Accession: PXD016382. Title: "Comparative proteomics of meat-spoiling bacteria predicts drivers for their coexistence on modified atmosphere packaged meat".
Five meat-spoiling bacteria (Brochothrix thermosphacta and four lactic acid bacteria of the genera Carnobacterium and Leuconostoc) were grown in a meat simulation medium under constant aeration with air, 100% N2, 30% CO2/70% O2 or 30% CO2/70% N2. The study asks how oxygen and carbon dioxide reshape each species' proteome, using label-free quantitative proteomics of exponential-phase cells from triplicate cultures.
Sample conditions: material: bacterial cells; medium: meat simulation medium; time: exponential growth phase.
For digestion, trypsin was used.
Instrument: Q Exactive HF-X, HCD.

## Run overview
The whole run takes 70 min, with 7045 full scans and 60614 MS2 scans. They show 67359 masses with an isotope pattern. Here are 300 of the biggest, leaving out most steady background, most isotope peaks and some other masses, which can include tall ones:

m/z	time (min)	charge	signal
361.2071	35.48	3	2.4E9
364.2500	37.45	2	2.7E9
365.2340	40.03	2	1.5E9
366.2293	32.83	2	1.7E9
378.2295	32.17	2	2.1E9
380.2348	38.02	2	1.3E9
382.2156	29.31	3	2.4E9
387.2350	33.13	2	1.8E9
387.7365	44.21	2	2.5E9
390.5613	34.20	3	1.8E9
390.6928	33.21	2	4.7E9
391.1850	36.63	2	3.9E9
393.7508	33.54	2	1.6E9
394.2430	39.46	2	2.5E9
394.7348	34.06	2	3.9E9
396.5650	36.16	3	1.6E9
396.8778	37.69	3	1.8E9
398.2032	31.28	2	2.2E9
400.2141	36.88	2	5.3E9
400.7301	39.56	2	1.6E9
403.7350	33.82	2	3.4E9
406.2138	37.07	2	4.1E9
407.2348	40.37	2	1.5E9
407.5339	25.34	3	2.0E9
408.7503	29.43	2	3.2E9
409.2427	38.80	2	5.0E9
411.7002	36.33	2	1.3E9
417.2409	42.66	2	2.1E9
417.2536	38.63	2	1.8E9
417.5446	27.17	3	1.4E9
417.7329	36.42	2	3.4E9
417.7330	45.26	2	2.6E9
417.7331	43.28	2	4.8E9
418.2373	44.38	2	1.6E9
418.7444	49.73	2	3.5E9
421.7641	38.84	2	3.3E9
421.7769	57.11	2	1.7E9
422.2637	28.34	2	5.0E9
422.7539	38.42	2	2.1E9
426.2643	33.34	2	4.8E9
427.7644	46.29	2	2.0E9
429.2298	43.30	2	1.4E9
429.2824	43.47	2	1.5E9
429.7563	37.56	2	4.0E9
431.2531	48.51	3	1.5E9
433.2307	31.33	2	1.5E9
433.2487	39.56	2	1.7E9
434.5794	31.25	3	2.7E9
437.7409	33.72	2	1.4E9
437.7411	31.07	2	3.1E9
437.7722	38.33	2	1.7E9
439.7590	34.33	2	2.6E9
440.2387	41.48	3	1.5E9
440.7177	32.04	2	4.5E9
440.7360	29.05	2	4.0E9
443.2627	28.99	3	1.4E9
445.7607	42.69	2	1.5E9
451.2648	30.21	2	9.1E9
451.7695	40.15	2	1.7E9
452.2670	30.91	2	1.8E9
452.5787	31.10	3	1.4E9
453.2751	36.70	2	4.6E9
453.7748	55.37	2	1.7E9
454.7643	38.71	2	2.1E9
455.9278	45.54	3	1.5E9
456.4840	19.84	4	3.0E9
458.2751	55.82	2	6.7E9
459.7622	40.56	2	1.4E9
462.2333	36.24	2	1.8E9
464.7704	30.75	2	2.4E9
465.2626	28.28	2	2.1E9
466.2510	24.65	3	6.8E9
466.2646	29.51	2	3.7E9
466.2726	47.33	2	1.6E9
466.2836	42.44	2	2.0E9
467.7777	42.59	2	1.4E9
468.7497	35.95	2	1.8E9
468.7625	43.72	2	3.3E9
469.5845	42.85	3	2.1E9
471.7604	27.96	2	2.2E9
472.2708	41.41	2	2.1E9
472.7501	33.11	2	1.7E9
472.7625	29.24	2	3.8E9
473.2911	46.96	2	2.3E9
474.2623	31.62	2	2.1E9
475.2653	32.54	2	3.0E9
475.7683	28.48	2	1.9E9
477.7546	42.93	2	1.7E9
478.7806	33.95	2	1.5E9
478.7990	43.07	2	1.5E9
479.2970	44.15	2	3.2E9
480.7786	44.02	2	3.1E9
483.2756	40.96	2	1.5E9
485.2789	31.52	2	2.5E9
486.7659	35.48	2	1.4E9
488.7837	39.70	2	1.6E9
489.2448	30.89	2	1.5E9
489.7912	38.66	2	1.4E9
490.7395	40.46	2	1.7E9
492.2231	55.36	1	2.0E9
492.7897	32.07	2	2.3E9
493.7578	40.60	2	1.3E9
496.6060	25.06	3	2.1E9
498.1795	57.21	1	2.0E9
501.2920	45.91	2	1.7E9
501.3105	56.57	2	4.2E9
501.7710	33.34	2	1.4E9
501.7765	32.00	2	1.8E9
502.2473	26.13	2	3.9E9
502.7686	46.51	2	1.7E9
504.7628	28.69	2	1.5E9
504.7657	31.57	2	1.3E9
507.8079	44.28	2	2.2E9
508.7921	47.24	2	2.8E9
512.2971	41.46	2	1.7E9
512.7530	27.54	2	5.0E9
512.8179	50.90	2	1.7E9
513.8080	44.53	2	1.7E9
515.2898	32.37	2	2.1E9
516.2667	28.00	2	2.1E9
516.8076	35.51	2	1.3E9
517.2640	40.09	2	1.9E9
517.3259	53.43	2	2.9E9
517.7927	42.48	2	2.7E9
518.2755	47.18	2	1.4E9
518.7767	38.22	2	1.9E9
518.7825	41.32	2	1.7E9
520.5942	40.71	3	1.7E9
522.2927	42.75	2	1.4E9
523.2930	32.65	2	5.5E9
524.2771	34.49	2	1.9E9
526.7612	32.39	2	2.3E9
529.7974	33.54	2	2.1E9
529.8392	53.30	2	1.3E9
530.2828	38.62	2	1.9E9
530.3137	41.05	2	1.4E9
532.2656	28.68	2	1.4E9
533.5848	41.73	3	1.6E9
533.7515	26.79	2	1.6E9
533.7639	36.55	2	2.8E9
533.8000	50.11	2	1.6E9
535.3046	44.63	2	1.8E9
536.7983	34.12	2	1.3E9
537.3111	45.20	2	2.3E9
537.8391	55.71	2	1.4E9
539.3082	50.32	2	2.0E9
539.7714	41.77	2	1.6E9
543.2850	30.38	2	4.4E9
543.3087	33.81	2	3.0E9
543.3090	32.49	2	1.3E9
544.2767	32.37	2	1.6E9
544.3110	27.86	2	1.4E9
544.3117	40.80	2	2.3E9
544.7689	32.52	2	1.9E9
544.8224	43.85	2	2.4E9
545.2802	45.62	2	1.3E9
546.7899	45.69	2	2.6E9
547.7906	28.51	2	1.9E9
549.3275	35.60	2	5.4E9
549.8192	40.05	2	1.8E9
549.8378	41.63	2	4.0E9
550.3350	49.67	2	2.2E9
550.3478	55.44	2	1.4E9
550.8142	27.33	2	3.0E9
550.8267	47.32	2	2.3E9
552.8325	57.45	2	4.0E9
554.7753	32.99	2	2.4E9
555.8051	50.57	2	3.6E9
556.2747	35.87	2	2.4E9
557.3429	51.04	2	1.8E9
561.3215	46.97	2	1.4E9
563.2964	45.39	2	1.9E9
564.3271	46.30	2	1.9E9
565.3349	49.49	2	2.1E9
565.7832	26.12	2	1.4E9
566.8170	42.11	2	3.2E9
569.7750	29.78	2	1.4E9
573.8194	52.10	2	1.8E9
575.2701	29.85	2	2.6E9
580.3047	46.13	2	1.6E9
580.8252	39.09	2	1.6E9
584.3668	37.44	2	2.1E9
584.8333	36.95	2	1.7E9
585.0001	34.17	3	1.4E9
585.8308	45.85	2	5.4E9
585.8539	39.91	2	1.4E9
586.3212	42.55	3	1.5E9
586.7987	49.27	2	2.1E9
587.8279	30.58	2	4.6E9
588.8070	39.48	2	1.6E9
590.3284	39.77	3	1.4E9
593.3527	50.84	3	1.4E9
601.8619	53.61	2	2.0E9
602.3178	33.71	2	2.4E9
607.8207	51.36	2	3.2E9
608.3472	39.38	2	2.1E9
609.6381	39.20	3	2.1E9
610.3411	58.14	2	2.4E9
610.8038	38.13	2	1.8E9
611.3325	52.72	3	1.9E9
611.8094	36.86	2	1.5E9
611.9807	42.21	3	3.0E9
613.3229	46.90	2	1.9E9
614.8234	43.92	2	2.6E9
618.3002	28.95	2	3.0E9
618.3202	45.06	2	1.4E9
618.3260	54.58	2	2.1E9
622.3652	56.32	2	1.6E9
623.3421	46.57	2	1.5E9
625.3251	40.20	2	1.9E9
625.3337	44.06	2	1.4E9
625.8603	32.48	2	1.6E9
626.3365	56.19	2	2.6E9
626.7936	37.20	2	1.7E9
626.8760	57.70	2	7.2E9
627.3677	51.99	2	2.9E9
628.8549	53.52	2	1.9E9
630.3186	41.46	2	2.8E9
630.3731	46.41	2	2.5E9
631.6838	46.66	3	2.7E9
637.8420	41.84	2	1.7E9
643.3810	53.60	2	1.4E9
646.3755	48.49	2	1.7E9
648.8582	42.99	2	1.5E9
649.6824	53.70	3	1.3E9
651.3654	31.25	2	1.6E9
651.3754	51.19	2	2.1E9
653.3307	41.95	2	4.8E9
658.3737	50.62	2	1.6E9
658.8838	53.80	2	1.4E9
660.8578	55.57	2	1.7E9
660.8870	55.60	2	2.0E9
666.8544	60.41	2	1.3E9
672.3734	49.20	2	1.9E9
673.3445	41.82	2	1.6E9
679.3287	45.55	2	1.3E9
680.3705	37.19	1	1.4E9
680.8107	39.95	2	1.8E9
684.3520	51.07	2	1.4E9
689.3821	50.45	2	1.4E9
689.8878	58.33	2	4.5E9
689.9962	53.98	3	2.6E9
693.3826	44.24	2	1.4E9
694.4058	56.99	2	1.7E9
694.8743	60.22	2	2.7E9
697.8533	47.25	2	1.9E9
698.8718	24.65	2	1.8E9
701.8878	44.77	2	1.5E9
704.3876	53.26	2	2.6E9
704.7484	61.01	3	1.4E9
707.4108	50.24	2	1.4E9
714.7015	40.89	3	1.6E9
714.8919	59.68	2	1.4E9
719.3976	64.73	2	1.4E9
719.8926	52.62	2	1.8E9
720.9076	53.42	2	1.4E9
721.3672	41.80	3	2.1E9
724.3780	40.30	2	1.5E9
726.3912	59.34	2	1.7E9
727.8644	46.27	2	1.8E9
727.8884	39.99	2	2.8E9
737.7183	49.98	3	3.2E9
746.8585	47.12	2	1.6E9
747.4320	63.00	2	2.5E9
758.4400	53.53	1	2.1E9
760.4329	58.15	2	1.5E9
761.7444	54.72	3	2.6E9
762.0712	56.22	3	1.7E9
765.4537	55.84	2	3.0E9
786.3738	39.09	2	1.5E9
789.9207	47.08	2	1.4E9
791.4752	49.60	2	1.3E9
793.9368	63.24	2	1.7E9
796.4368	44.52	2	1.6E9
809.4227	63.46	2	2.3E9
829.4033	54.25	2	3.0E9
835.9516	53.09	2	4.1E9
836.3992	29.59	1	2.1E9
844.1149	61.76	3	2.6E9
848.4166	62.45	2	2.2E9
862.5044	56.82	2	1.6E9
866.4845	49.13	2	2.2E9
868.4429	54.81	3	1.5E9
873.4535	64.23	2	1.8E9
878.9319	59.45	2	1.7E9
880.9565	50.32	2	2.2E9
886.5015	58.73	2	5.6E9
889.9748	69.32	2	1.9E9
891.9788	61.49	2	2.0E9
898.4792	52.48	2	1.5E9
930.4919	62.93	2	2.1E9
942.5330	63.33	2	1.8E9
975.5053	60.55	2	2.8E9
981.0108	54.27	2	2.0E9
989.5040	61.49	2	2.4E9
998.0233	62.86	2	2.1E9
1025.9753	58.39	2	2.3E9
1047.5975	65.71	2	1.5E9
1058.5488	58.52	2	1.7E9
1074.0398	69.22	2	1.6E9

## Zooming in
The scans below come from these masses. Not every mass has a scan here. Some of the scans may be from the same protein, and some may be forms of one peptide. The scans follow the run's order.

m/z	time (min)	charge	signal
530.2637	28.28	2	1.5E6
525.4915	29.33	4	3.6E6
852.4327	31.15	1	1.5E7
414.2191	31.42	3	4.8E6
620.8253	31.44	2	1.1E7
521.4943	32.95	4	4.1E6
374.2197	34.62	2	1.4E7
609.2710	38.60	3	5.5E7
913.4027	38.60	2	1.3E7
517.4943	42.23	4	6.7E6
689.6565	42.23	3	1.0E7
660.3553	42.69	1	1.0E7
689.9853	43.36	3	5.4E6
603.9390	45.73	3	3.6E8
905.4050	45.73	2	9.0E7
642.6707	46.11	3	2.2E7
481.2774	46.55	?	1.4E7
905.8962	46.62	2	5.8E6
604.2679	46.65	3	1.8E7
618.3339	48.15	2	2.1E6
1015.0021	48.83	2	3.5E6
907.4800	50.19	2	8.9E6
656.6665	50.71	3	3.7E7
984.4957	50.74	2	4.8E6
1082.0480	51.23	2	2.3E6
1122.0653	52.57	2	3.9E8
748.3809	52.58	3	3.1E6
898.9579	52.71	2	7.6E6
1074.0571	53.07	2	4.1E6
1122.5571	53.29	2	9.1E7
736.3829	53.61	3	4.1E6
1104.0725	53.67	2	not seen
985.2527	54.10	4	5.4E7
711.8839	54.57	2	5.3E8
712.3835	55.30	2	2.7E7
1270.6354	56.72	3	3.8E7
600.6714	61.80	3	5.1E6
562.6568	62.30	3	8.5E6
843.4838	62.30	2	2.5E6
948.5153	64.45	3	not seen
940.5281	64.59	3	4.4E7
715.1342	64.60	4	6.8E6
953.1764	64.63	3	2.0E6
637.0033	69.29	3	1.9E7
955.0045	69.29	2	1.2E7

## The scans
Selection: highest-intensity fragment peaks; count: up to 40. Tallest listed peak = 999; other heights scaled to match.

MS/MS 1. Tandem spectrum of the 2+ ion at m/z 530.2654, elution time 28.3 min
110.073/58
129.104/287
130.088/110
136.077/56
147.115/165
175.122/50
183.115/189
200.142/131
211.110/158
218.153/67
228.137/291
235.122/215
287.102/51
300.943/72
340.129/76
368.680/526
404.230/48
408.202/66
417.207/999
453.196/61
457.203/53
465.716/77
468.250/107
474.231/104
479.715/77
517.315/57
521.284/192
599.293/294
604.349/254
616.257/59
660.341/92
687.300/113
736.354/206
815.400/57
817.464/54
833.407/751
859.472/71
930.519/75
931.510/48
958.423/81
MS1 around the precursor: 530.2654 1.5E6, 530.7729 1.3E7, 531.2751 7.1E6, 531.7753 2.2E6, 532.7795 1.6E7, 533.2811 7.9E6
Best hit: NGDISAETPR
How sure: 50%
What each peak is: [(175.122, "y1"), (660.341, "y6"), (287.102, "b3"), (687.300, "b7")]

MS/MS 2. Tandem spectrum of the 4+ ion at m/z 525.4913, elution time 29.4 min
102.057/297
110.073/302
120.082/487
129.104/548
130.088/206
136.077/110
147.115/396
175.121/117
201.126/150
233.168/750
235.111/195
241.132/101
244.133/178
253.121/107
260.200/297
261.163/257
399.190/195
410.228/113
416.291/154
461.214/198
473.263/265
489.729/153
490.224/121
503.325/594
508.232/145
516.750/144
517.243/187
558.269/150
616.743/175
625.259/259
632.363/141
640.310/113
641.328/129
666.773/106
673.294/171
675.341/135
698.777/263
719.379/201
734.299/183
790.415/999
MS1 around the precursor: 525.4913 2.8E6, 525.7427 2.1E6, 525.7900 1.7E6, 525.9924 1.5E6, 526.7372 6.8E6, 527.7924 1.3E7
Best hit: TREGNDM(ox)YHEM(ox)AESGVLK
How sure: 99%
What each peak is: [(147.115, "y1"), (260.200, "y2"), (416.291, "y4"), (503.325, "y5"), (632.363, "y6"), (640.310, "y11++"), (558.269, "b5"), (673.294, "b6"), (625.259, "b10++"), (698.777, "b11++"), (734.299, "b12++"), (129.104, "y1-H2O"), (130.088, "y1-NH3"), (241.132, "b2-NH3"), (616.743, "b10-NH3++"), (244.133, "int. SGV"), (102.057, "immonium E"), (110.073, "immonium H"), (136.077, "immonium Y")]

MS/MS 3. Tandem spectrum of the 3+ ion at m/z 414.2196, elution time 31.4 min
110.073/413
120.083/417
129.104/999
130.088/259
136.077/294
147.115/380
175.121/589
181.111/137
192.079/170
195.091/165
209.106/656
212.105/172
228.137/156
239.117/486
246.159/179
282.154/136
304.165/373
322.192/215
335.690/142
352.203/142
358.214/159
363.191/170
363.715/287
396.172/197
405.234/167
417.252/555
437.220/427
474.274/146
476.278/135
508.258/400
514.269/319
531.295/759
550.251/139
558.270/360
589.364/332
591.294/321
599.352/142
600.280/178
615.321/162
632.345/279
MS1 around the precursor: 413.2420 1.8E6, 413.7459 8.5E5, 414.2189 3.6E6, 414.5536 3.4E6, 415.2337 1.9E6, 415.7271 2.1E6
Best hit: AHLDATTNLER
How sure: 99%
What each peak is: [(175.121, "y1"), (304.165, "y2"), (417.252, "y3"), (531.295, "y4"), (632.345, "y5"), (209.106, "b2"), (322.192, "b3"), (437.220, "b4"), (508.258, "b5"), (514.269, "y4-NH3"), (615.321, "y5-NH3"), (591.294, "b6-H2O"), (181.111, "a2"), (228.137, "int. NL"), (110.073, "immonium H")]

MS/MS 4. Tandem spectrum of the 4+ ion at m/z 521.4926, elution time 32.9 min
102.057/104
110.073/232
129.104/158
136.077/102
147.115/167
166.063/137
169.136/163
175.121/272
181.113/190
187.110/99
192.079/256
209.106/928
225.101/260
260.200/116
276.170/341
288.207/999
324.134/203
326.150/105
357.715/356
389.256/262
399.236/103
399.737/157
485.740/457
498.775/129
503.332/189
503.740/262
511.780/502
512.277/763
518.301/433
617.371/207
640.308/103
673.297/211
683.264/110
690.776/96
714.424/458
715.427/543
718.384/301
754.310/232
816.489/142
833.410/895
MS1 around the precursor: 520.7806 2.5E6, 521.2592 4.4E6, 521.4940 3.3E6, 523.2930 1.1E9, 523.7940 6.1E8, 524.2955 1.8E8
Compared with scan 2, this peptide measures about 15.99 Da lighter. Shared peaks include that scan's b6, y1, y2 and y11++. Moved by the same mass, divided by the ion's charge: that scan's b11++ to 690.776.
Best hit: TREGNDMYHEM(ox)AESGVLK
How sure: 75%
Close rivals: TREGNDM(ox)YHEMAESGVLK [15%]
Same sequence; the site is what is uncertain.
What each peak is for the first candidate: [(147.115, "y1"), (260.200, "y2"), (640.308, "y11++"), (673.297, "b6"), (690.776, "b11++"), (129.104, "y1-H2O"), (833.410, "y8-NH3"), (102.057, "immonium E"), (110.073, "immonium H"), (136.077, "immonium Y")]

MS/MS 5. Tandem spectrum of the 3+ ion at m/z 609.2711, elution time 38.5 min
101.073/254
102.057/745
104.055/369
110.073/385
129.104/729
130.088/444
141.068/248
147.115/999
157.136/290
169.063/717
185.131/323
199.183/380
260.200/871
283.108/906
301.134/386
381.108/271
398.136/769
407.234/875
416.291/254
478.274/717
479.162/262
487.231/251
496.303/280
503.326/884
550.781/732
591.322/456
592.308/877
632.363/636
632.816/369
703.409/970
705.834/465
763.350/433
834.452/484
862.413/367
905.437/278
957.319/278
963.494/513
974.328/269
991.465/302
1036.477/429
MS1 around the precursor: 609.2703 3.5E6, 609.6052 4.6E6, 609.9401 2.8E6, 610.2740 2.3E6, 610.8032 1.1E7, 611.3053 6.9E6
Relative to scan 2, this peptide measures about 273.14 Da lighter. Recurring here: scan 2's y1, y2, y4 and y5.
Best hit: EGNDM(ox)YHEMAESGVLK
How sure: 99%
What each peak is: [(147.115, "y1"), (260.200, "y2"), (416.291, "y4"), (503.326, "y5"), (703.409, "y7"), (834.452, "y8"), (963.494, "y9"), (550.781, "y10++"), (705.834, "y12++"), (763.350, "y13++"), (129.104, "y1-H2O"), (130.088, "y1-NH3"), (169.063, "b2-H2O"), (283.108, "b3-H2O"), (398.136, "b4-H2O"), (102.057, "a1"), (301.134, "int. YH"), (104.055, "immonium M"), (110.073, "immonium H")]

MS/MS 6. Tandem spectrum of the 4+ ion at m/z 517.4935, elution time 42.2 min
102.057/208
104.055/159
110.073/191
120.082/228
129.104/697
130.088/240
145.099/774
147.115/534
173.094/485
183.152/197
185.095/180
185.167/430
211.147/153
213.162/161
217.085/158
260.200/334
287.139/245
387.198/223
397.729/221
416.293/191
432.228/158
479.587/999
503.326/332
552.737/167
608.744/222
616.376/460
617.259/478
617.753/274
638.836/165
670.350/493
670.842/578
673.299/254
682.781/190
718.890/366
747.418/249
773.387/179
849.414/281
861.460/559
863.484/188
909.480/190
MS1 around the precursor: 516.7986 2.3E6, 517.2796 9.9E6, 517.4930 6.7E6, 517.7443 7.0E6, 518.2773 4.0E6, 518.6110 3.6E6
Relative to scan 2, this peptide measures about 31.99 Da lighter. The peaks in common include that scan's b6, y1, y2, y4 and y5. Shifted by that mass, divided by the ion's charge: scan 2's b11++ to 682.781.
Best hit: TREGNDMYHEMAESGVLK
How sure: 99%
What each peak is: [(147.115, "y1"), (260.200, "y2"), (416.293, "y4"), (503.326, "y5"), (673.299, "b6"), (552.737, "b9++"), (617.259, "b10++"), (682.781, "b11++"), (129.104, "y1-H2O"), (130.088, "y1-NH3"), (608.744, "b10-NH3++"), (102.057, "immonium E"), (104.055, "immonium M"), (110.073, "immonium H")]
Probably mixed in: TANMGIDALK [z=2] - b2 173.094, b3 287.139, y6 616.376, y7 747.418, y8 861.460

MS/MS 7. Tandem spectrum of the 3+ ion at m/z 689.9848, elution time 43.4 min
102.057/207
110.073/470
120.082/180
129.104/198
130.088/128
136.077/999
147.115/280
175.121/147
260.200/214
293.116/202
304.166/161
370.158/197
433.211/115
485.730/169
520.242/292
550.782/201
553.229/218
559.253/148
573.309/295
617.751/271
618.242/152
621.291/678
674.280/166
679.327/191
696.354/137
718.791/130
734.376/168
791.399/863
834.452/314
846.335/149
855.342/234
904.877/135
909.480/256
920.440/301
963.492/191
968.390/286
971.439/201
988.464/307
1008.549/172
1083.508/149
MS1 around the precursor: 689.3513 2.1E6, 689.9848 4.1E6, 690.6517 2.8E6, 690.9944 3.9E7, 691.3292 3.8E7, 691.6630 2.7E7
Against scan 6, the neutral mass is about 0.99 Da heavier. The peaks in common include that scan's y1 and y2. Shifted by that mass, divided by the ion's charge: scan 6's b6 to 674.280, b9++ to 553.229, b10++ to 617.751.
Best hit: TREGN(deam)DMYHEMAESGVLK
How sure: 95%
What each peak is: [(147.115, "y1"), (260.200, "y2"), (834.452, "y8"), (963.492, "y9"), (550.782, "y10++"), (559.253, "b5"), (674.280, "b6"), (968.390, "b8"), (553.229, "b9++"), (617.751, "b10++"), (718.791, "b12++"), (855.342, "b15++"), (904.877, "b16++"), (129.104, "y1-H2O"), (130.088, "y1-NH3"), (846.335, "b15-H2O++"), (102.057, "immonium E"), (110.073, "immonium H"), (136.077, "immonium Y")]

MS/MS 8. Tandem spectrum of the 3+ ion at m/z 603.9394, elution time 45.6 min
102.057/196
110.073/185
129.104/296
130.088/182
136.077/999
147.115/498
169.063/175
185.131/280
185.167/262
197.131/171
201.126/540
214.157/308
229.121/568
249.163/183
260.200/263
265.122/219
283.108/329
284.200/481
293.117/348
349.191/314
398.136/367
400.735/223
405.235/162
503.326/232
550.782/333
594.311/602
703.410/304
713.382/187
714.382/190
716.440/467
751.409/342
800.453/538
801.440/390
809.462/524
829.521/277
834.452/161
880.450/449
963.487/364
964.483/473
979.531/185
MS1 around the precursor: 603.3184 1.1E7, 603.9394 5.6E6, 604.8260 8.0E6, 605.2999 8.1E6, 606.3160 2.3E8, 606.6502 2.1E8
Against scan 5, the neutral mass is about 16.00 Da lighter. Recurring here: scan 5's y1, y2, y5, y7, y8, y9 and y10++.
Best hit: EGNDMYHEMAESGVLK
How sure: 90%
What each peak is: [(147.115, "y1"), (260.200, "y2"), (503.326, "y5"), (703.410, "y7"), (834.452, "y8"), (963.487, "y9"), (550.782, "y10++"), (129.104, "y1-H2O"), (130.088, "y1-NH3"), (169.063, "b2-H2O"), (283.108, "b3-H2O"), (398.136, "b4-H2O"), (102.057, "a1"), (110.073, "immonium H"), (136.077, "immonium Y")]

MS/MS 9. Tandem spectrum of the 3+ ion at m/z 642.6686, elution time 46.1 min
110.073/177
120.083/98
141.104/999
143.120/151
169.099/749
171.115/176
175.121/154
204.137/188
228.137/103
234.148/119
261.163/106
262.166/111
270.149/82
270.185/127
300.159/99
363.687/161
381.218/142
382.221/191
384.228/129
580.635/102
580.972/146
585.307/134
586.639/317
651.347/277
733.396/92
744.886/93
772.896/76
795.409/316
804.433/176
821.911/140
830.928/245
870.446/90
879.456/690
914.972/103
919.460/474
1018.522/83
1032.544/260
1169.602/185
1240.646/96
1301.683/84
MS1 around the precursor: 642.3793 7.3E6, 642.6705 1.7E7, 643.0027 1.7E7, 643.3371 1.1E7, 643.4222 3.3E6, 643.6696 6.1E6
Best hit: PAPATTFAHLDATTNLER
How sure: 99%
What each peak is: [(175.121, "y1"), (733.396, "y6"), (804.433, "y7"), (919.460, "y8"), (1032.544, "y9"), (1169.602, "y10"), (585.307, "y10++"), (1240.646, "y11"), (744.886, "y13++"), (795.409, "y14++"), (830.928, "y15++"), (879.456, "y16++"), (586.639, "y16+++"), (914.972, "y17++"), (169.099, "b2"), (870.446, "y16-H2O++"), (141.104, "a2"), (228.137, "int. NL"), (270.149, "int. PAT"), (300.159, "int. LDA"), (110.073, "immonium H"), (120.083, "immonium F")]

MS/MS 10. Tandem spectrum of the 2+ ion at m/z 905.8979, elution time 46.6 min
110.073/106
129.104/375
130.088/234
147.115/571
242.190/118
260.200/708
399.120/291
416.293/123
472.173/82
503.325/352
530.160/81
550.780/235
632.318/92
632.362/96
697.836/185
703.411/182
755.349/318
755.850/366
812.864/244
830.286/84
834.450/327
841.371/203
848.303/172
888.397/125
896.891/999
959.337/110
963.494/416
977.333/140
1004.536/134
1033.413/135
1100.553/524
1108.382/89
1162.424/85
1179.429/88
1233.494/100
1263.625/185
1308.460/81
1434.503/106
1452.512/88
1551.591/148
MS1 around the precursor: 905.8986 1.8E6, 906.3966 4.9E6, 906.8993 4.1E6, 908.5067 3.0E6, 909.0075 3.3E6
Compared with scan 8, this peptide measures about 0.98 Da heavier. The peaks in common include scan 8's y1, y2, y5, y7, y8, y9 and y10++.
Best hit: EGN(deam)DMYHEMAESGVLK
How sure: 99%
What each peak is: [(147.115, "y1"), (260.200, "y2"), (416.293, "y4"), (503.325, "y5"), (632.362, "y6"), (703.411, "y7"), (834.450, "y8"), (963.494, "y9"), (1100.553, "y10"), (550.780, "y10++"), (1263.625, "y11"), (632.318, "y11++"), (697.836, "y12++"), (755.349, "y13++"), (812.864, "y14++"), (841.371, "y15++"), (848.303, "b7"), (977.333, "b8"), (1108.382, "b9"), (1179.429, "b10"), (1308.460, "b11"), (1452.512, "b13"), (1551.591, "b14"), (129.104, "y1-H2O"), (130.088, "y1-NH3"), (242.190, "y2-H2O"), (399.120, "b4-H2O"), (530.160, "b5-H2O"), (830.286, "b7-H2O"), (959.337, "b8-H2O"), (1434.503, "b13-H2O"), (896.891, "p-H2O++"), (110.073, "immonium H"), (755.850, "y13++ M+1")]

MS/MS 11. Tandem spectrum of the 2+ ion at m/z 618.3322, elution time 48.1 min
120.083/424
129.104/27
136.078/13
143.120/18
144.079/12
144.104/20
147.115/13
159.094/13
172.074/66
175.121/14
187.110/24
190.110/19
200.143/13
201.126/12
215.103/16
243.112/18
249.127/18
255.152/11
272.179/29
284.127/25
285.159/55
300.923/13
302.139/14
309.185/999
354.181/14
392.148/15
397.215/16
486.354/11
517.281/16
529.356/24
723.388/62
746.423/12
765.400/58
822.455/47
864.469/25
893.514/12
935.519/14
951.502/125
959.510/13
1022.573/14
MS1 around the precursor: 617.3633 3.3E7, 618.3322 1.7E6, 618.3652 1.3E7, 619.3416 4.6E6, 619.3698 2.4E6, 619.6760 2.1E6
Best hit: NGISVFTGVGER
How sure: 99%
What each peak is: [(175.121, "y1"), (517.281, "y5"), (765.400, "y7"), (864.469, "y8"), (951.502, "y9"), (172.074, "b2"), (285.159, "b3"), (354.181, "b4-H2O"), (144.079, "a2"), (120.083, "immonium F")]

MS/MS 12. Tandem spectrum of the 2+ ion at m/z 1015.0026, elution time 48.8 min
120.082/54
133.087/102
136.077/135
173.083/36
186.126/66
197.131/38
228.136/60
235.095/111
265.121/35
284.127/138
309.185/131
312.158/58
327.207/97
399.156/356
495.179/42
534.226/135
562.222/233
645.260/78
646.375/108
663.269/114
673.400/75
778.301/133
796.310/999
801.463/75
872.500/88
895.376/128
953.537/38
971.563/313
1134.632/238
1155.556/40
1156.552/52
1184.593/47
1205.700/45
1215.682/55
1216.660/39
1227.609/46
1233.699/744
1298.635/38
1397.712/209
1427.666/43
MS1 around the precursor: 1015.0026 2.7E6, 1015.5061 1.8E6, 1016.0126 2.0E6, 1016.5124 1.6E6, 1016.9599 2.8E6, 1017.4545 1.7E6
Best hit: KGSVTSIQAVYVPADDYTD
How sure: 90%
What each peak is: [(235.095, "y2"), (796.310, "y7"), (895.376, "y8"), (186.126, "b2"), (673.400, "b7"), (801.463, "b8"), (872.500, "b9"), (971.563, "b10"), (1134.632, "b11"), (1233.699, "b12"), (495.179, "y4-H2O"), (778.301, "y7-H2O"), (1215.682, "b12-H2O"), (1216.660, "b12-NH3"), (1205.700, "a12"), (197.131, "int. VP"), (265.121, "int. YT"), (284.127, "int. PAD"), (399.156, "int. PADD"), (562.222, "int. PADDY"), (663.269, "int. PADDYT"), (136.077, "immonium Y")]

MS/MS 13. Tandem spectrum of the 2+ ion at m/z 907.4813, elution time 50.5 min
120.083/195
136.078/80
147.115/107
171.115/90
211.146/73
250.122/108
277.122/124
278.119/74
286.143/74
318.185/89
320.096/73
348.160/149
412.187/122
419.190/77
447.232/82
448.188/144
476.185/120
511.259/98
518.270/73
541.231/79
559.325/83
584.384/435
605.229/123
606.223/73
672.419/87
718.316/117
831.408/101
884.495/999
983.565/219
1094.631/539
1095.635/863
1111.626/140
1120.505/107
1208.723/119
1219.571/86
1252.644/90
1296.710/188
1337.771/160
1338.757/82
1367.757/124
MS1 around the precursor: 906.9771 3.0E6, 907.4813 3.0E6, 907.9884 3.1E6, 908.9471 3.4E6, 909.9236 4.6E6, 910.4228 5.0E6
Best hit: VAFEAGQQVPDINNALK
How sure: 90%
What each peak is: [(147.115, "y1"), (559.325, "y5"), (672.419, "y6"), (884.495, "y8"), (983.565, "y9"), (1111.626, "y10"), (1296.710, "y12"), (1367.757, "y13"), (171.115, "b2"), (318.185, "b3"), (447.232, "b4"), (518.270, "b5"), (831.408, "b8"), (348.160, "int. AFE"), (120.083, "immonium F")]

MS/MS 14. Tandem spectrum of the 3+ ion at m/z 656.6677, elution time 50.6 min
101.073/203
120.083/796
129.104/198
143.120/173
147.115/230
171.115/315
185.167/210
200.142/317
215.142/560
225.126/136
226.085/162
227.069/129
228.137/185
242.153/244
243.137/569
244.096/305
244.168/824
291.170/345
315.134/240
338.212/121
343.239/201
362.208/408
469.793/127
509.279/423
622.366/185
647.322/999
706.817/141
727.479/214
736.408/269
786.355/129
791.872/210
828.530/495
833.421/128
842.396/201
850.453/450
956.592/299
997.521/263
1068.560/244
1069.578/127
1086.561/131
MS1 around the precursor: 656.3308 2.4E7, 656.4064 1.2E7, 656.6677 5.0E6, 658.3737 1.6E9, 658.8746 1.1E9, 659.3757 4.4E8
Best hit: VALTGLTMAENFRDDEGK via the M+1 peak
How sure: 85%
What each peak is: [(147.115, "y1"), (706.817, "y12++"), (791.872, "y14++"), (842.396, "y15++"), (171.115, "b2"), (129.104, "y1-H2O"), (143.120, "a2"), (120.083, "immonium F")]

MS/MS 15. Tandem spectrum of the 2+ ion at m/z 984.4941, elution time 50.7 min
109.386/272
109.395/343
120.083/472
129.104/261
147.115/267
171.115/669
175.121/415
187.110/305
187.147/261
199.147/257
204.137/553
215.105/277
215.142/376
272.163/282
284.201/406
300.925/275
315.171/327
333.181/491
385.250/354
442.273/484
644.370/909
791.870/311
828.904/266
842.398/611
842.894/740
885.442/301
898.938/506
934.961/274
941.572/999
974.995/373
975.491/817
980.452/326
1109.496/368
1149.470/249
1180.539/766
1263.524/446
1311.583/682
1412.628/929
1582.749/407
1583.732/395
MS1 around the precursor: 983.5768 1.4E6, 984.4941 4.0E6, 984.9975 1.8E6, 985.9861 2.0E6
Best hit: VALTGLTMAENFRDDEGK via the M+1 peak
How sure: 99%
What each peak is: [(147.115, "y1"), (204.137, "y2"), (333.181, "y3"), (980.452, "y8"), (1109.496, "y9"), (1180.539, "y10"), (1311.583, "y11"), (1412.628, "y12"), (1582.749, "y14"), (791.870, "y14++"), (842.398, "y15++"), (898.938, "y16++"), (171.115, "b2"), (284.201, "b3"), (385.250, "b4"), (442.273, "b5"), (129.104, "y1-H2O"), (187.110, "y2-NH3"), (315.171, "y3-H2O"), (974.995, "p-H2O++"), (187.147, "int. LT-CO"), (215.142, "int. LT"), (272.163, "int. LTG"), (120.083, "immonium F"), (842.894, "y15++ M+1"), (975.491, "p-H2O++ M+1")]

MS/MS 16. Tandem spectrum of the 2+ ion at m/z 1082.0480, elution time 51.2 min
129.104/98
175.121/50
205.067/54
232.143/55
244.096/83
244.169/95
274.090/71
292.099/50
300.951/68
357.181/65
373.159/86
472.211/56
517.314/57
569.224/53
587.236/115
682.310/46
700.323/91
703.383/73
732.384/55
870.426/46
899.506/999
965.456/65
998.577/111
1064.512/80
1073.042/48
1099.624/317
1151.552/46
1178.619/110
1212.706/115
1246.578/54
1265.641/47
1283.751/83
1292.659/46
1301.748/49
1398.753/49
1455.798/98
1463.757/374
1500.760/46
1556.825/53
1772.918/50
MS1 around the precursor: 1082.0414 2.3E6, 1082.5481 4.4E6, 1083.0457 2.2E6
Best hit: GM(ox)SVTDTGDAITVPVGEATLGR
How sure: 99%
What each peak is: [(175.121, "y1"), (232.143, "y2"), (517.314, "y5"), (703.383, "y7"), (899.506, "y9"), (998.577, "y10"), (1099.624, "y11"), (1212.706, "y12"), (1283.751, "y13"), (1455.798, "y15"), (1556.825, "y16"), (1772.918, "y18"), (205.067, "b2"), (292.099, "b3"), (274.090, "b3-H2O"), (373.159, "b4-H2O"), (1246.578, "b13-H2O"), (1073.042, "p-H2O++")]
Probably mixed in: DAGIDDLPTSPTYEQVTAAAK [z=2] - b3 244.096, b4 357.181, b5 472.211, b6 587.236, b7 700.323, y11 1178.619, y14 1463.757

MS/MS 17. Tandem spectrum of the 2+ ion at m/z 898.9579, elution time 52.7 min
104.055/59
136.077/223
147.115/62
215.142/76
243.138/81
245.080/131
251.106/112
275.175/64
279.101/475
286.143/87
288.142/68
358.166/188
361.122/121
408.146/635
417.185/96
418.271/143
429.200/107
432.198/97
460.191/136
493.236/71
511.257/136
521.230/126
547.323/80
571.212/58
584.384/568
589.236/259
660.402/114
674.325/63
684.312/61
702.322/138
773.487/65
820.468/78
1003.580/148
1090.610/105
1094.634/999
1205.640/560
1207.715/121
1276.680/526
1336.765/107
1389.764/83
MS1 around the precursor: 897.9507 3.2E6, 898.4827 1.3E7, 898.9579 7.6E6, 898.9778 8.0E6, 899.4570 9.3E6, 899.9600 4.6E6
Best hit: YDELAN(deam)STEILETGIK
How sure: 99%
What each peak is: [(147.115, "y1"), (418.271, "y4"), (660.402, "y6"), (773.487, "y7"), (1003.580, "y9"), (1090.610, "y10"), (1205.640, "y11"), (1276.680, "y12"), (1389.764, "y13"), (279.101, "b2"), (408.146, "b3"), (521.230, "b4"), (251.106, "a2"), (493.236, "a4"), (215.142, "int. EL-CO"), (243.138, "int. EL"), (245.080, "int. DE"), (358.166, "int. DEL"), (429.200, "int. DELA"), (136.077, "immonium Y")]

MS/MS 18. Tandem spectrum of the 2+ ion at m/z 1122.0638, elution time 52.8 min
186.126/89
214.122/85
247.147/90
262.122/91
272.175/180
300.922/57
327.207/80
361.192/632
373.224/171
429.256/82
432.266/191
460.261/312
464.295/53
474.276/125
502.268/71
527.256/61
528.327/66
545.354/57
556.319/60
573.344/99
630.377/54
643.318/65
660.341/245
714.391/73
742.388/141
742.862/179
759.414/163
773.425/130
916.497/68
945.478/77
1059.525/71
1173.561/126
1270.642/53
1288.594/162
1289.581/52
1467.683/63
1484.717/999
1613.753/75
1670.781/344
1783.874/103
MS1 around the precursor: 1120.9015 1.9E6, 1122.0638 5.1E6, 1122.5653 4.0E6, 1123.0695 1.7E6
Best hit: VFNVLGEPVDNNGDISAETPR
How sure: 99%
What each peak is: [(272.175, "y2"), (373.224, "y3"), (502.268, "y4"), (660.341, "y6"), (773.425, "y7"), (945.478, "y9"), (1059.525, "y10"), (1173.561, "y11"), (1288.594, "y12"), (1484.717, "y14"), (742.862, "y14++"), (1613.753, "y15"), (1670.781, "y16"), (1783.874, "y17"), (247.147, "b2"), (361.192, "b3"), (460.261, "b4"), (573.344, "b5"), (759.414, "b7"), (643.318, "y6-NH3"), (1467.683, "y14-NH3"), (556.319, "b5-NH3"), (742.388, "b7-NH3"), (432.266, "a4"), (545.354, "a5"), (186.126, "int. NV-CO"), (214.122, "int. NV"), (262.122, "int. FN"), (327.207, "int. NVL"), (474.276, "int. FNVL")]

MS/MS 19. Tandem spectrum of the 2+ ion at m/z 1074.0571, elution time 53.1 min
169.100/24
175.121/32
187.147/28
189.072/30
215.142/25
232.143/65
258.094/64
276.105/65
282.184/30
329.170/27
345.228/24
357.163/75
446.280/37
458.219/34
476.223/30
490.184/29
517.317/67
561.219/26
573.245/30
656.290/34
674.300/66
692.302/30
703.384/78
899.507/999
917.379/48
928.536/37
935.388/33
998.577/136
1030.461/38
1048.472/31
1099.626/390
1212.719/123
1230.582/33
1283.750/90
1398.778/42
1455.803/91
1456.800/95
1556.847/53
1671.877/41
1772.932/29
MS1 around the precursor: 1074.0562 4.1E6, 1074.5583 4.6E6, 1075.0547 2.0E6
Compared with scan 16, the neutral mass is about 15.98 Da lighter. The peaks in common include scan 16's y9, y10, y11, y12, y13, y15, y16 and y18.
Best hit: GMSVTDTGDAITVPVGEATLGR
How sure: 90%
What each peak is: [(175.121, "y1"), (232.143, "y2"), (345.228, "y3"), (446.280, "y4"), (517.317, "y5"), (703.384, "y7"), (899.507, "y9"), (998.577, "y10"), (1099.626, "y11"), (1212.719, "y12"), (1283.750, "y13"), (1398.778, "y14"), (1455.803, "y15"), (1556.847, "y16"), (1671.877, "y17"), (1772.932, "y18"), (189.072, "b2"), (276.105, "b3"), (476.223, "b5"), (692.302, "b7"), (935.388, "b10"), (1048.472, "b11"), (258.094, "b3-H2O"), (357.163, "b4-H2O"), (573.245, "b6-H2O"), (917.379, "b10-H2O"), (1030.461, "b11-H2O"), (1230.582, "b13-H2O"), (187.147, "int. IT-CO"), (215.142, "int. IT"), (1456.800, "y15 M+1")]

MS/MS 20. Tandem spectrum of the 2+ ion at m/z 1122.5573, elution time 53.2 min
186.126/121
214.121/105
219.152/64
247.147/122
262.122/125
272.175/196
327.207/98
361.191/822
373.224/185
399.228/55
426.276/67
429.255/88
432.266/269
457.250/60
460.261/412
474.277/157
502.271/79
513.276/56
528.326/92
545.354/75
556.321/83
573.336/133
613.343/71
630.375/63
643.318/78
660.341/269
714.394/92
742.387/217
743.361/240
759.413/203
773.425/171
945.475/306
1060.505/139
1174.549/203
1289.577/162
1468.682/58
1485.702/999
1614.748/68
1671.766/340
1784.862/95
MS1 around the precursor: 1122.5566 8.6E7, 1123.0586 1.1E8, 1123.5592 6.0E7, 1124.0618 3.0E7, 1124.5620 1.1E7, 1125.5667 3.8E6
Compared with scan 18, this peptide measures about 0.99 Da heavier. Recurring here: scan 18's b4, b7, y2, y3, y4, y6, y7 and y9. Moved by the same mass, divided by the ion's charge: scan 18's y10 to 1060.505, y11 to 1174.549, y12 to 1289.577, y14 to 1485.702, y14++ to 743.361.
Best hit: VFNVLGEPVDNN(deam)GDISAETPR
How sure: 99%
What each peak is: [(272.175, "y2"), (373.224, "y3"), (502.271, "y4"), (660.341, "y6"), (773.425, "y7"), (945.475, "y9"), (1060.505, "y10"), (1174.549, "y11"), (1289.577, "y12"), (1485.702, "y14"), (743.361, "y14++"), (1614.748, "y15"), (1671.766, "y16"), (1784.862, "y17"), (247.147, "b2"), (361.191, "b3"), (460.261, "b4"), (630.375, "b6"), (759.413, "b7"), (643.318, "y6-NH3"), (1468.682, "y14-NH3"), (556.321, "b5-NH3"), (613.343, "b6-NH3"), (742.387, "b7-NH3"), (219.152, "a2"), (432.266, "a4"), (186.126, "int. NV-CO"), (214.121, "int. NV"), (262.122, "int. FN"), (327.207, "int. NVL"), (399.228, "int. VLGE"), (474.277, "int. FNVL")]

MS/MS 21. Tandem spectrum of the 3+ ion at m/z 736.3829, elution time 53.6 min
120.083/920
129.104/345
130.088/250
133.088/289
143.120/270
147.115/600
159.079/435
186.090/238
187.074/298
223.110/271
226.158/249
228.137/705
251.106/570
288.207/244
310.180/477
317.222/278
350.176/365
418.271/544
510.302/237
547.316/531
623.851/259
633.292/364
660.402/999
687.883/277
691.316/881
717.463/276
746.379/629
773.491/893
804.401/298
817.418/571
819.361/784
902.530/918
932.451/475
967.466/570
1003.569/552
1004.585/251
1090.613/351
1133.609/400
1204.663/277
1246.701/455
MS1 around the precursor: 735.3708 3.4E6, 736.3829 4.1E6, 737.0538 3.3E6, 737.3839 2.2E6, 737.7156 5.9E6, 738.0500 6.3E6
Relative to scan 17, the neutral mass is about 410.23 Da heavier. Recurring here: that scan's y1, y4, y6, y7 and y10.
Best hit: DAPKYDELANSTEILETGIK
How sure: 99%
What each peak is: [(147.115, "y1"), (317.222, "y3"), (418.271, "y4"), (547.316, "y5"), (660.402, "y6"), (773.491, "y7"), (902.530, "y8"), (1090.613, "y10"), (1204.663, "y11"), (187.074, "b2"), (819.361, "b7"), (932.451, "b8"), (129.104, "y1-H2O"), (130.088, "y1-NH3"), (159.079, "a2"), (186.090, "int. AN"), (226.158, "int. PK"), (633.292, "int. PKYDE"), (746.379, "int. PKYDEL")]

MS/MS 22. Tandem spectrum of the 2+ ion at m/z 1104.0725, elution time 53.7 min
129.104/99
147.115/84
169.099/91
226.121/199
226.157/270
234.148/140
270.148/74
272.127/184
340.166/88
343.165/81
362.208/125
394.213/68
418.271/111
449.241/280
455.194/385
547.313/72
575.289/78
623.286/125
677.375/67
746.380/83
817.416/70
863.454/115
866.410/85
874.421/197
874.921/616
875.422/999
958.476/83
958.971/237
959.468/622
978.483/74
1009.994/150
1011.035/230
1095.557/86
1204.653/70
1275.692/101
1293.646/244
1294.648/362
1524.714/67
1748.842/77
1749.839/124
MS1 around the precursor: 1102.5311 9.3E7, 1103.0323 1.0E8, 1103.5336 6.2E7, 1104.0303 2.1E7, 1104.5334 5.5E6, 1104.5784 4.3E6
The same neutral mass as scan 21, at another charge and at about the same time. Shared peaks include scan 21's y1, y4, y5 and y11.
Best hit: DAPKYDELANSTEILETGIK
How sure: 90%
What each peak is: [(147.115, "y1"), (418.271, "y4"), (547.313, "y5"), (1204.653, "y11"), (1275.692, "y12"), (1011.035, "y18++"), (575.289, "b5"), (129.104, "y1-H2O"), (394.213, "b4-H2O"), (1095.557, "p-NH3++")]

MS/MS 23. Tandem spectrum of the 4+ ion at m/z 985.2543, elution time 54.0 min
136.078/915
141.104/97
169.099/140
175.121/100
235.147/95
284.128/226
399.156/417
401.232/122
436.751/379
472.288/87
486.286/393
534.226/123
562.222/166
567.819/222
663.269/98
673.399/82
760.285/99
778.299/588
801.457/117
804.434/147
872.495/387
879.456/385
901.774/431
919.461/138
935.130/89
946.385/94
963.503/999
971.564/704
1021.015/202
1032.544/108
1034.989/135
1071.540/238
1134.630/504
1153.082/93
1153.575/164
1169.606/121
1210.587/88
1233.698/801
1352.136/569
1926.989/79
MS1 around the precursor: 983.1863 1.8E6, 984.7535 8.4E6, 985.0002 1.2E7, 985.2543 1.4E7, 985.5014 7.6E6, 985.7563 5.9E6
Best hit: KGSVTSIQAVYVPADDYTDPAPATTFAHLDATTNLER via the M+2 peak
How sure: 90%
What each peak is: [(175.121, "y1"), (804.434, "y7"), (919.461, "y8"), (1032.544, "y9"), (1169.606, "y10"), (879.456, "y16++"), (963.503, "y18++"), (1021.015, "y19++"), (1071.540, "y20++"), (1153.082, "y21++"), (1210.587, "y22++"), (1352.136, "y25++"), (901.774, "y25+++"), (673.399, "b7"), (801.457, "b8"), (401.232, "b8++"), (872.495, "b9"), (436.751, "b9++"), (971.564, "b10"), (486.286, "b10++"), (1134.630, "b11"), (567.819, "b11++"), (1233.698, "b12"), (169.099, "b2-NH3"), (284.128, "int. PAD"), (399.156, "int. PADD"), (562.222, "int. PADDY"), (663.269, "int. PADDYT"), (136.078, "immonium Y"), (1153.575, "y21++ M+1")]

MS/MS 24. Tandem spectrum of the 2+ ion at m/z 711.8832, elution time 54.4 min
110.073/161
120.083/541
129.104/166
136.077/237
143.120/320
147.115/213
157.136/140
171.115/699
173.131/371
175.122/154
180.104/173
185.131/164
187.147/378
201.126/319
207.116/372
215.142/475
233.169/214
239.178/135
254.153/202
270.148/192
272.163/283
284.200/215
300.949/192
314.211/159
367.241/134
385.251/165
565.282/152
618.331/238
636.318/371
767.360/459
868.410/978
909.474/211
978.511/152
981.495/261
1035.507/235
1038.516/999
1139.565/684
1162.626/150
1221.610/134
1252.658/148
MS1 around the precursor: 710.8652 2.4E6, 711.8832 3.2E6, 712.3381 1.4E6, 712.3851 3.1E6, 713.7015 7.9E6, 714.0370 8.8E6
Best hit: VALTGLTMAENFR
How sure: 99%
What each peak is: [(175.122, "y1"), (565.282, "y4"), (636.318, "y5"), (767.360, "y6"), (868.410, "y7"), (981.495, "y8"), (1038.516, "y9"), (1139.565, "y10"), (1252.658, "y11"), (171.115, "b2"), (284.200, "b3"), (385.251, "b4"), (367.241, "b4-H2O"), (143.120, "a2"), (157.136, "int. AL-CO"), (185.131, "int. AL"), (187.147, "int. LT-CO"), (215.142, "int. LT"), (254.153, "int. LTG-H2O"), (272.163, "int. LTG"), (120.083, "immonium F")]

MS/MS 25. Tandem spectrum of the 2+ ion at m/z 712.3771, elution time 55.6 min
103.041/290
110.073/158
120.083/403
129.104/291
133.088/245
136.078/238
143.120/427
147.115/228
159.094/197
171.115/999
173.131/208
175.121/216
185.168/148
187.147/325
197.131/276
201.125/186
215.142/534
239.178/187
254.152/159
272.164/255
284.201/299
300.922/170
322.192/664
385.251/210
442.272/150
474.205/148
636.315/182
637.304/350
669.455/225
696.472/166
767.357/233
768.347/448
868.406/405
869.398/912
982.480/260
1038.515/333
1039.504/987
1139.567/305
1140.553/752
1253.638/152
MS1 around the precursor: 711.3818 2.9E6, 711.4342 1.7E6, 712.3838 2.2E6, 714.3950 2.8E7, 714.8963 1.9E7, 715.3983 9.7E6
Relative to scan 24, this peptide measures about 0.99 Da heavier. The peaks in common include that scan's b2, b3, b4 and y1. Shifted by that mass: scan 24's y5 to 637.304, y6 to 768.347, y7 to 869.398, y8 to 982.480, y9 to 1039.504.
Best hit: VALTGLTMAEN(deam)FR
How sure: 98%
What each peak is: [(175.121, "y1"), (322.192, "y2"), (637.304, "y5"), (768.347, "y6"), (869.398, "y7"), (982.480, "y8"), (1039.504, "y9"), (1140.553, "y10"), (1253.638, "y11"), (171.115, "b2"), (284.201, "b3"), (385.251, "b4"), (442.272, "b5"), (143.120, "a2"), (187.147, "int. LT-CO"), (197.131, "int. LT-H2O"), (215.142, "int. LT"), (254.152, "int. LTG-H2O"), (272.164, "int. LTG"), (120.083, "immonium F")]

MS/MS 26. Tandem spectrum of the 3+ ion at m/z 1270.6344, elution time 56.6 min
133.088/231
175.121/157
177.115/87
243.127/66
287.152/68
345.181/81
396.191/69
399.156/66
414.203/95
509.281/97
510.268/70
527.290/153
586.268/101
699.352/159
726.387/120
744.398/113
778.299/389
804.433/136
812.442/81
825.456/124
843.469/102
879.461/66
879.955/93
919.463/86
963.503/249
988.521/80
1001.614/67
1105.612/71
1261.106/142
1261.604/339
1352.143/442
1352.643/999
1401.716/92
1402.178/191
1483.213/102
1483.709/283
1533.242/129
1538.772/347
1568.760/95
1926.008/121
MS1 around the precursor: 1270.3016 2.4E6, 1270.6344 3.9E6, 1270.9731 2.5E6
Best hit: GSVTSIQAVYVPADDYTDPAPATTFAHLDATTNLER via the M+2 peak
How sure: 90%
What each peak is: [(175.121, "y1"), (804.433, "y7"), (919.463, "y8"), (879.461, "y16++"), (1926.008, "y18"), (963.503, "y18++"), (1352.143, "y25++"), (1483.213, "y27++"), (345.181, "b4"), (744.398, "b8"), (843.469, "b9"), (1105.612, "b11"), (414.203, "b5-H2O"), (527.290, "b6-H2O"), (726.387, "b8-H2O"), (825.456, "b9-H2O"), (988.521, "b10-H2O"), (399.156, "int. PADD"), (879.955, "y16++ M+1"), (1352.643, "y25++ M+1"), (1483.709, "y27++ M+1")]

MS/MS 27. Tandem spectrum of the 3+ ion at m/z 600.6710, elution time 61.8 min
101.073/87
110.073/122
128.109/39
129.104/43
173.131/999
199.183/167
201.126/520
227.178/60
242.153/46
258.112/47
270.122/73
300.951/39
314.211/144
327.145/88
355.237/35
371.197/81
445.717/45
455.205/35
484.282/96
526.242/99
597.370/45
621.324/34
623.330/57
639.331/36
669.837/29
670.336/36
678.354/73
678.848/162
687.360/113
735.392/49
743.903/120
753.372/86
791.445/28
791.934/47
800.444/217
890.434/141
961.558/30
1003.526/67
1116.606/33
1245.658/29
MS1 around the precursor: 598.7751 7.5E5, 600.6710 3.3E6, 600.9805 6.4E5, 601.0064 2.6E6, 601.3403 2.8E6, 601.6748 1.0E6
Best hit: TVLIQELIHNIAQGHN
How sure: 99%
What each peak is: [(270.122, "y2"), (327.145, "y3"), (455.205, "y4"), (526.242, "y5"), (639.331, "y6"), (753.372, "y7"), (890.434, "y8"), (445.717, "y8++"), (1003.526, "y9"), (1116.606, "y10"), (1245.658, "y11"), (623.330, "y11++"), (687.360, "y12++"), (743.903, "y13++"), (800.444, "y14++"), (201.126, "b2"), (314.211, "b3"), (678.354, "y12-H2O++"), (678.848, "y12-NH3++"), (735.392, "y13-NH3++"), (791.445, "y14-H2O++"), (791.934, "y14-NH3++"), (173.131, "a2"), (199.183, "int. LI-CO"), (227.178, "int. LI"), (242.153, "int. IQ"), (258.112, "int. QE"), (355.237, "int. LIQ"), (371.197, "int. IQE"), (484.282, "int. LIQE"), (101.073, "immonium Q"), (110.073, "immonium H")]

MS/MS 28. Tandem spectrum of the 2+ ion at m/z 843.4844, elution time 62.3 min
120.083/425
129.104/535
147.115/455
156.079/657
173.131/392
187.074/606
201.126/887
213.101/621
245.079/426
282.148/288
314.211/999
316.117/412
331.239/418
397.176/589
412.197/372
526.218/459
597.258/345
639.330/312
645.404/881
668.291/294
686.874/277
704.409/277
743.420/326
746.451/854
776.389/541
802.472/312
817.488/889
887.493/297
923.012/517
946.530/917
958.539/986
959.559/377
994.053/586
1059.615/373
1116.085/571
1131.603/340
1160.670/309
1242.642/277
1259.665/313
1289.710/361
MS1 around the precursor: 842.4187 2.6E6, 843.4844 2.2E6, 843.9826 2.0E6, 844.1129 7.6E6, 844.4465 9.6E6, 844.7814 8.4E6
Against scan 27, this peptide measures about 114.04 Da lighter. The peaks in common include that scan's b2 and b3. Shifted by that mass: scan 27's y3 to 213.101 (y2 here), y5 to 412.197 (y4 here), y7 to 639.330 (y6 here), y8 to 776.389 (y7 here), y11 to 1131.603 (y10 here).
Best hit: TVLIQELIHNIAQGH
How sure: 99%
What each peak is: [(156.079, "y1"), (213.101, "y2"), (412.197, "y4"), (639.330, "y6"), (776.389, "y7"), (1131.603, "y10"), (1259.665, "y11"), (686.874, "y12++"), (743.420, "y13++"), (201.126, "b2"), (314.211, "b3"), (1242.642, "y11-NH3"), (173.131, "a2")]

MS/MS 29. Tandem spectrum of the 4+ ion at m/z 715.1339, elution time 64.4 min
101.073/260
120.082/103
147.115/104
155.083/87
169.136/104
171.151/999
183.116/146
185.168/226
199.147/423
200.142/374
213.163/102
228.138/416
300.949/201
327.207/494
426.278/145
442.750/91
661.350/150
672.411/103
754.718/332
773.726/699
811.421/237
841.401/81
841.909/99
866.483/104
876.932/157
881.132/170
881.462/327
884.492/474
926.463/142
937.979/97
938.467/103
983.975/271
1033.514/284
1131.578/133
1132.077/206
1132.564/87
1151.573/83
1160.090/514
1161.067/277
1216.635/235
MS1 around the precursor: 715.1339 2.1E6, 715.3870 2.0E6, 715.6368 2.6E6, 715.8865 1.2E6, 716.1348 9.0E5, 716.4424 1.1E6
Compared with scan 13, the neutral mass is about 1043.56 Da heavier. Recurring here: that scan's y1, y6 and y8.
Best hit: VVQVIGPVVDVAFEAGQQVPDINNALK with a calcium ion in place of two protons (+37.947 Da); the site is not settled
How sure: 90%
What each peak is: [(147.115, "y1"), (672.411, "y6"), (884.492, "y8"), (442.750, "y8++"), (841.401, "y15++"), (876.932, "y16++"), (926.463, "y17++"), (983.975, "y18++"), (1033.514, "y19++"), (1131.578, "y21++"), (1160.090, "y22++"), (1216.635, "y23++"), (199.147, "b2"), (327.207, "b3"), (426.278, "b4"), (866.483, "y8-H2O"), (1151.573, "y22-NH3++"), (171.151, "a2"), (155.083, "int. GP"), (185.168, "int. VI-CO"), (200.142, "int. VQ-CO"), (213.163, "int. VI"), (228.138, "int. VQ"), (101.073, "immonium Q"), (120.082, "immonium F"), (841.909, "y15++ M+1"), (1132.077, "y21++ M+1")]

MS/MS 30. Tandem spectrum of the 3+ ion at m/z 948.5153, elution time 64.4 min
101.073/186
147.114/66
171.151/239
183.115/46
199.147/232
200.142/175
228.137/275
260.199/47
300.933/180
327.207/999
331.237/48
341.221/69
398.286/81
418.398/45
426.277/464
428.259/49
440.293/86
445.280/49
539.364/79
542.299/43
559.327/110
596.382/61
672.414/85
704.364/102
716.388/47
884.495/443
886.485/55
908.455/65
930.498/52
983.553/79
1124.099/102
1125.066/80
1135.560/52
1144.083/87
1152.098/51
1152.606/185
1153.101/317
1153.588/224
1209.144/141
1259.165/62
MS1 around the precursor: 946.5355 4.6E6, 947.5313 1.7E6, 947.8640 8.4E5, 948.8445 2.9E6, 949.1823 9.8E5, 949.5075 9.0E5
Compared with scan 29, the neutral mass is about 13.98 Da lighter. Recurring here: scan 29's b2, b3, b4, y1, y6 and y8. Shifted by that mass, divided by the ion's charge: scan 29's y22++ to 1153.101.
Best hit: VVQVIGPVVDVAFEAGQQVPDINNALK + an aluminium ion in place of three protons (+23.958 Da) (site open)
How sure: 90%
What each peak is: [(147.114, "y1"), (260.199, "y2"), (331.237, "y3"), (445.280, "y4"), (559.327, "y5"), (672.414, "y6"), (884.495, "y8"), (983.553, "y9"), (1153.101, "y22++"), (1259.165, "y24++"), (199.147, "b2"), (327.207, "b3"), (426.277, "b4"), (539.364, "b5"), (596.382, "b6"), (428.259, "y4-NH3"), (542.299, "y5-NH3"), (1144.083, "y22-H2O++"), (171.151, "a2"), (200.142, "int. VQ-CO"), (228.137, "int. VQ"), (341.221, "int. QVI"), (440.293, "int. VQVI"), (101.073, "immonium Q")]

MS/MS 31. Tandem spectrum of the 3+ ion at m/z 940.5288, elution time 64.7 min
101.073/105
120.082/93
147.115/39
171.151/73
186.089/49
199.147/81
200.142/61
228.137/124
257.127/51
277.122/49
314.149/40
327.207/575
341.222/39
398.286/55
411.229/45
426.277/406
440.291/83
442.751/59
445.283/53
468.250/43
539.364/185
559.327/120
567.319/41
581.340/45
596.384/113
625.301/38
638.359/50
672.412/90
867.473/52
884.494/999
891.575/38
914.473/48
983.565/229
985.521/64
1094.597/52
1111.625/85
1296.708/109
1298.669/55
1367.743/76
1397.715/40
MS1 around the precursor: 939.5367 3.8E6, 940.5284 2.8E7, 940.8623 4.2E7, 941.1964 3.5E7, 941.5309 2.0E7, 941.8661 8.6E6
Against scan 30, the neutral mass is about 23.96 Da lighter. The peaks in common include scan 30's b5, b6, y1, y4, y5, y6, y8 and y9.
Best hit: VVQVIGPVVDVAFEAGQQVPDINNALK
How sure: 99%
What each peak is: [(147.115, "y1"), (445.283, "y4"), (559.327, "y5"), (672.412, "y6"), (884.494, "y8"), (442.751, "y8++"), (983.565, "y9"), (1111.625, "y10"), (1296.708, "y12"), (1367.743, "y13"), (199.147, "b2"), (327.207, "b3"), (426.277, "b4"), (539.364, "b5"), (596.384, "b6"), (891.575, "b9"), (867.473, "y8-NH3"), (1094.597, "y10-NH3"), (171.151, "a2"), (186.089, "int. GQ"), (200.142, "int. VQ-CO"), (228.137, "int. VQ"), (257.127, "int. QQ"), (277.122, "int. FE"), (314.149, "int. GQQ"), (341.222, "int. QVI"), (411.229, "int. PVVD"), (440.291, "int. VQVI"), (581.340, "int. PVVDVA"), (625.301, "int. PDINNA"), (101.073, "immonium Q"), (120.082, "immonium F")]

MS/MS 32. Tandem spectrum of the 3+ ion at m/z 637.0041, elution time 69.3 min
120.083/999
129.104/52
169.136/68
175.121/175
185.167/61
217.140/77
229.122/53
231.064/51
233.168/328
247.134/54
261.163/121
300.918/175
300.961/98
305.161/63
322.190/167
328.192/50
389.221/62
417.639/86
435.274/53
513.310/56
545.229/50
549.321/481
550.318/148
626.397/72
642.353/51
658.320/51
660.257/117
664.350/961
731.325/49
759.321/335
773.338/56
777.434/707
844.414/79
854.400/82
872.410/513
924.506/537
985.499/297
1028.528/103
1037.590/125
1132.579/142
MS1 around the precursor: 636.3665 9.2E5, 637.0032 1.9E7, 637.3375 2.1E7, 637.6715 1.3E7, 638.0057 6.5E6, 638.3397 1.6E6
Best hit: DDEGKDVLLFIDNIFR
How sure: 99%
What each peak is: [(175.121, "y1"), (322.190, "y2"), (435.274, "y3"), (549.321, "y4"), (664.350, "y5"), (777.434, "y6"), (389.221, "y6++"), (924.506, "y7"), (1037.590, "y8"), (231.064, "b2"), (545.229, "b5"), (660.257, "b6"), (759.321, "b7"), (872.410, "b8"), (985.499, "b9"), (305.161, "y2-NH3"), (854.400, "b8-H2O"), (731.325, "a7"), (844.414, "a8"), (229.122, "int. ID"), (233.168, "int. LF-CO"), (261.163, "int. LF"), (328.192, "int. DVL"), (120.083, "immonium F")]

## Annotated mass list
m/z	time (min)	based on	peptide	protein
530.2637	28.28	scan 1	NGDISAETPR (uncertain)	atpD, if the peptide is right
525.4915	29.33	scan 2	TREGNDM(ox)YHEM(ox)AESGVLK	atpD
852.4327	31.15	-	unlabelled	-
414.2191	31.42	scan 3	AHLDATTNLER	atpD
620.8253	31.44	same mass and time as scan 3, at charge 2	AHLDATTNLER	atpD
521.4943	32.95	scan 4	TREGNDMYHEM(ox)AESGVLK (site uncertain)	atpD
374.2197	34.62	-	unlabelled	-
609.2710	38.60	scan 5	EGNDM(ox)YHEMAESGVLK	atpD
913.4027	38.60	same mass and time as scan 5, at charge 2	EGNDM(ox)YHEMAESGVLK	atpD
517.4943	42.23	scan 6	TREGNDMYHEMAESGVLK	atpD
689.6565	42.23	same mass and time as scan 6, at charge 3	TREGNDMYHEMAESGVLK	atpD
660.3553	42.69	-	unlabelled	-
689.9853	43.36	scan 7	TREGN(deam)DMYHEMAESGVLK	atpD
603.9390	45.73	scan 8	EGNDMYHEMAESGVLK	atpD
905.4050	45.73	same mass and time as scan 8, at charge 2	EGNDMYHEMAESGVLK	atpD
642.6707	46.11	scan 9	PAPATTFAHLDATTNLER	atpD
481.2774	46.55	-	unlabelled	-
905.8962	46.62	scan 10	EGN(deam)DMYHEMAESGVLK	atpD
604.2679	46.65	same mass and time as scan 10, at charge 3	EGN(deam)DMYHEMAESGVLK	atpD
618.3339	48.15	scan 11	NGISVFTGVGER	atpD
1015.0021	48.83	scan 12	KGSVTSIQAVYVPADDYTD	atpD
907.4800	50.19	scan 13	VAFEAGQQVPDINNALK	atpD
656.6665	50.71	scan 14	VALTGLTMAENFRDDEGK via the M+1 peak	atpD
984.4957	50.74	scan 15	VALTGLTMAENFRDDEGK via the M+1 peak	atpD
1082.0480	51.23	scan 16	GM(ox)SVTDTGDAITVPVGEATLGR	atpD
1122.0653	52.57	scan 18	VFNVLGEPVDNNGDISAETPR	atpD
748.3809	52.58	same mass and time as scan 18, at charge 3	VFNVLGEPVDNNGDISAETPR	atpD
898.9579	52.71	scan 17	YDELAN(deam)STEILETGIK	atpD
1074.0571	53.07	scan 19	GMSVTDTGDAITVPVGEATLGR	atpD
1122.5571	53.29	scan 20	VFNVLGEPVDNN(deam)GDISAETPR	atpD
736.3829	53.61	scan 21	DAPKYDELANSTEILETGIK	atpD
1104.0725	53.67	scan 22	DAPKYDELANSTEILETGIK	atpD
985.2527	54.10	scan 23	KGSVTSIQAVYVPADDYTDPAPATTFAHLDATTNLER via the M+2 peak	atpD
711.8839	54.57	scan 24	VALTGLTMAENFR	atpD
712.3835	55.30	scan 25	VALTGLTMAEN(deam)FR	atpD
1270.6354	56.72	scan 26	GSVTSIQAVYVPADDYTDPAPATTFAHLDATTNLER via the M+2 peak	atpD
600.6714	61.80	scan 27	TVLIQELIHNIAQGHN	atpD
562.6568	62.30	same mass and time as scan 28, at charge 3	TVLIQELIHNIAQGH	atpD
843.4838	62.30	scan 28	TVLIQELIHNIAQGH	atpD
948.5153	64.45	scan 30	VVQVIGPVVDVAFEAGQQVPDINNALK and an aluminium ion in place of three protons (+23.958 Da), position not fixed by the fragments	atpD
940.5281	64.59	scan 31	VVQVIGPVVDVAFEAGQQVPDINNALK	atpD
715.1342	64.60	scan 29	VVQVIGPVVDVAFEAGQQVPDINNALK with a calcium ion in place of two protons (+37.947 Da) (unlocalised)	atpD
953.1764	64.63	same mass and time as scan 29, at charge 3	VVQVIGPVVDVAFEAGQQVPDINNALK, carrying a calcium ion in place of two protons (+37.947 Da) at an undetermined site	atpD
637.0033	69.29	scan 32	DDEGKDVLLFIDNIFR	atpD
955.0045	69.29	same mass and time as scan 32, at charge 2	DDEGKDVLLFIDNIFR	atpD

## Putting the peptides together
- Scans 2, 3, 4, 5, 6, 7, 8, 9, 10, 11, 12, 13, 14, 15, 16, 17, 18, 19, 20, 21, 22, 23, 24, 25, 26, 27, 28, 29, 30, 31 and 32: 19 peptides of ATP synthase subunit beta (atpD, A0A9Q3SXF9). These scans cover residues 6-32, 68-110, 116-135, 160-204, 223-251 and 292-328 of its 466 residues. Scan 1 may belong here too.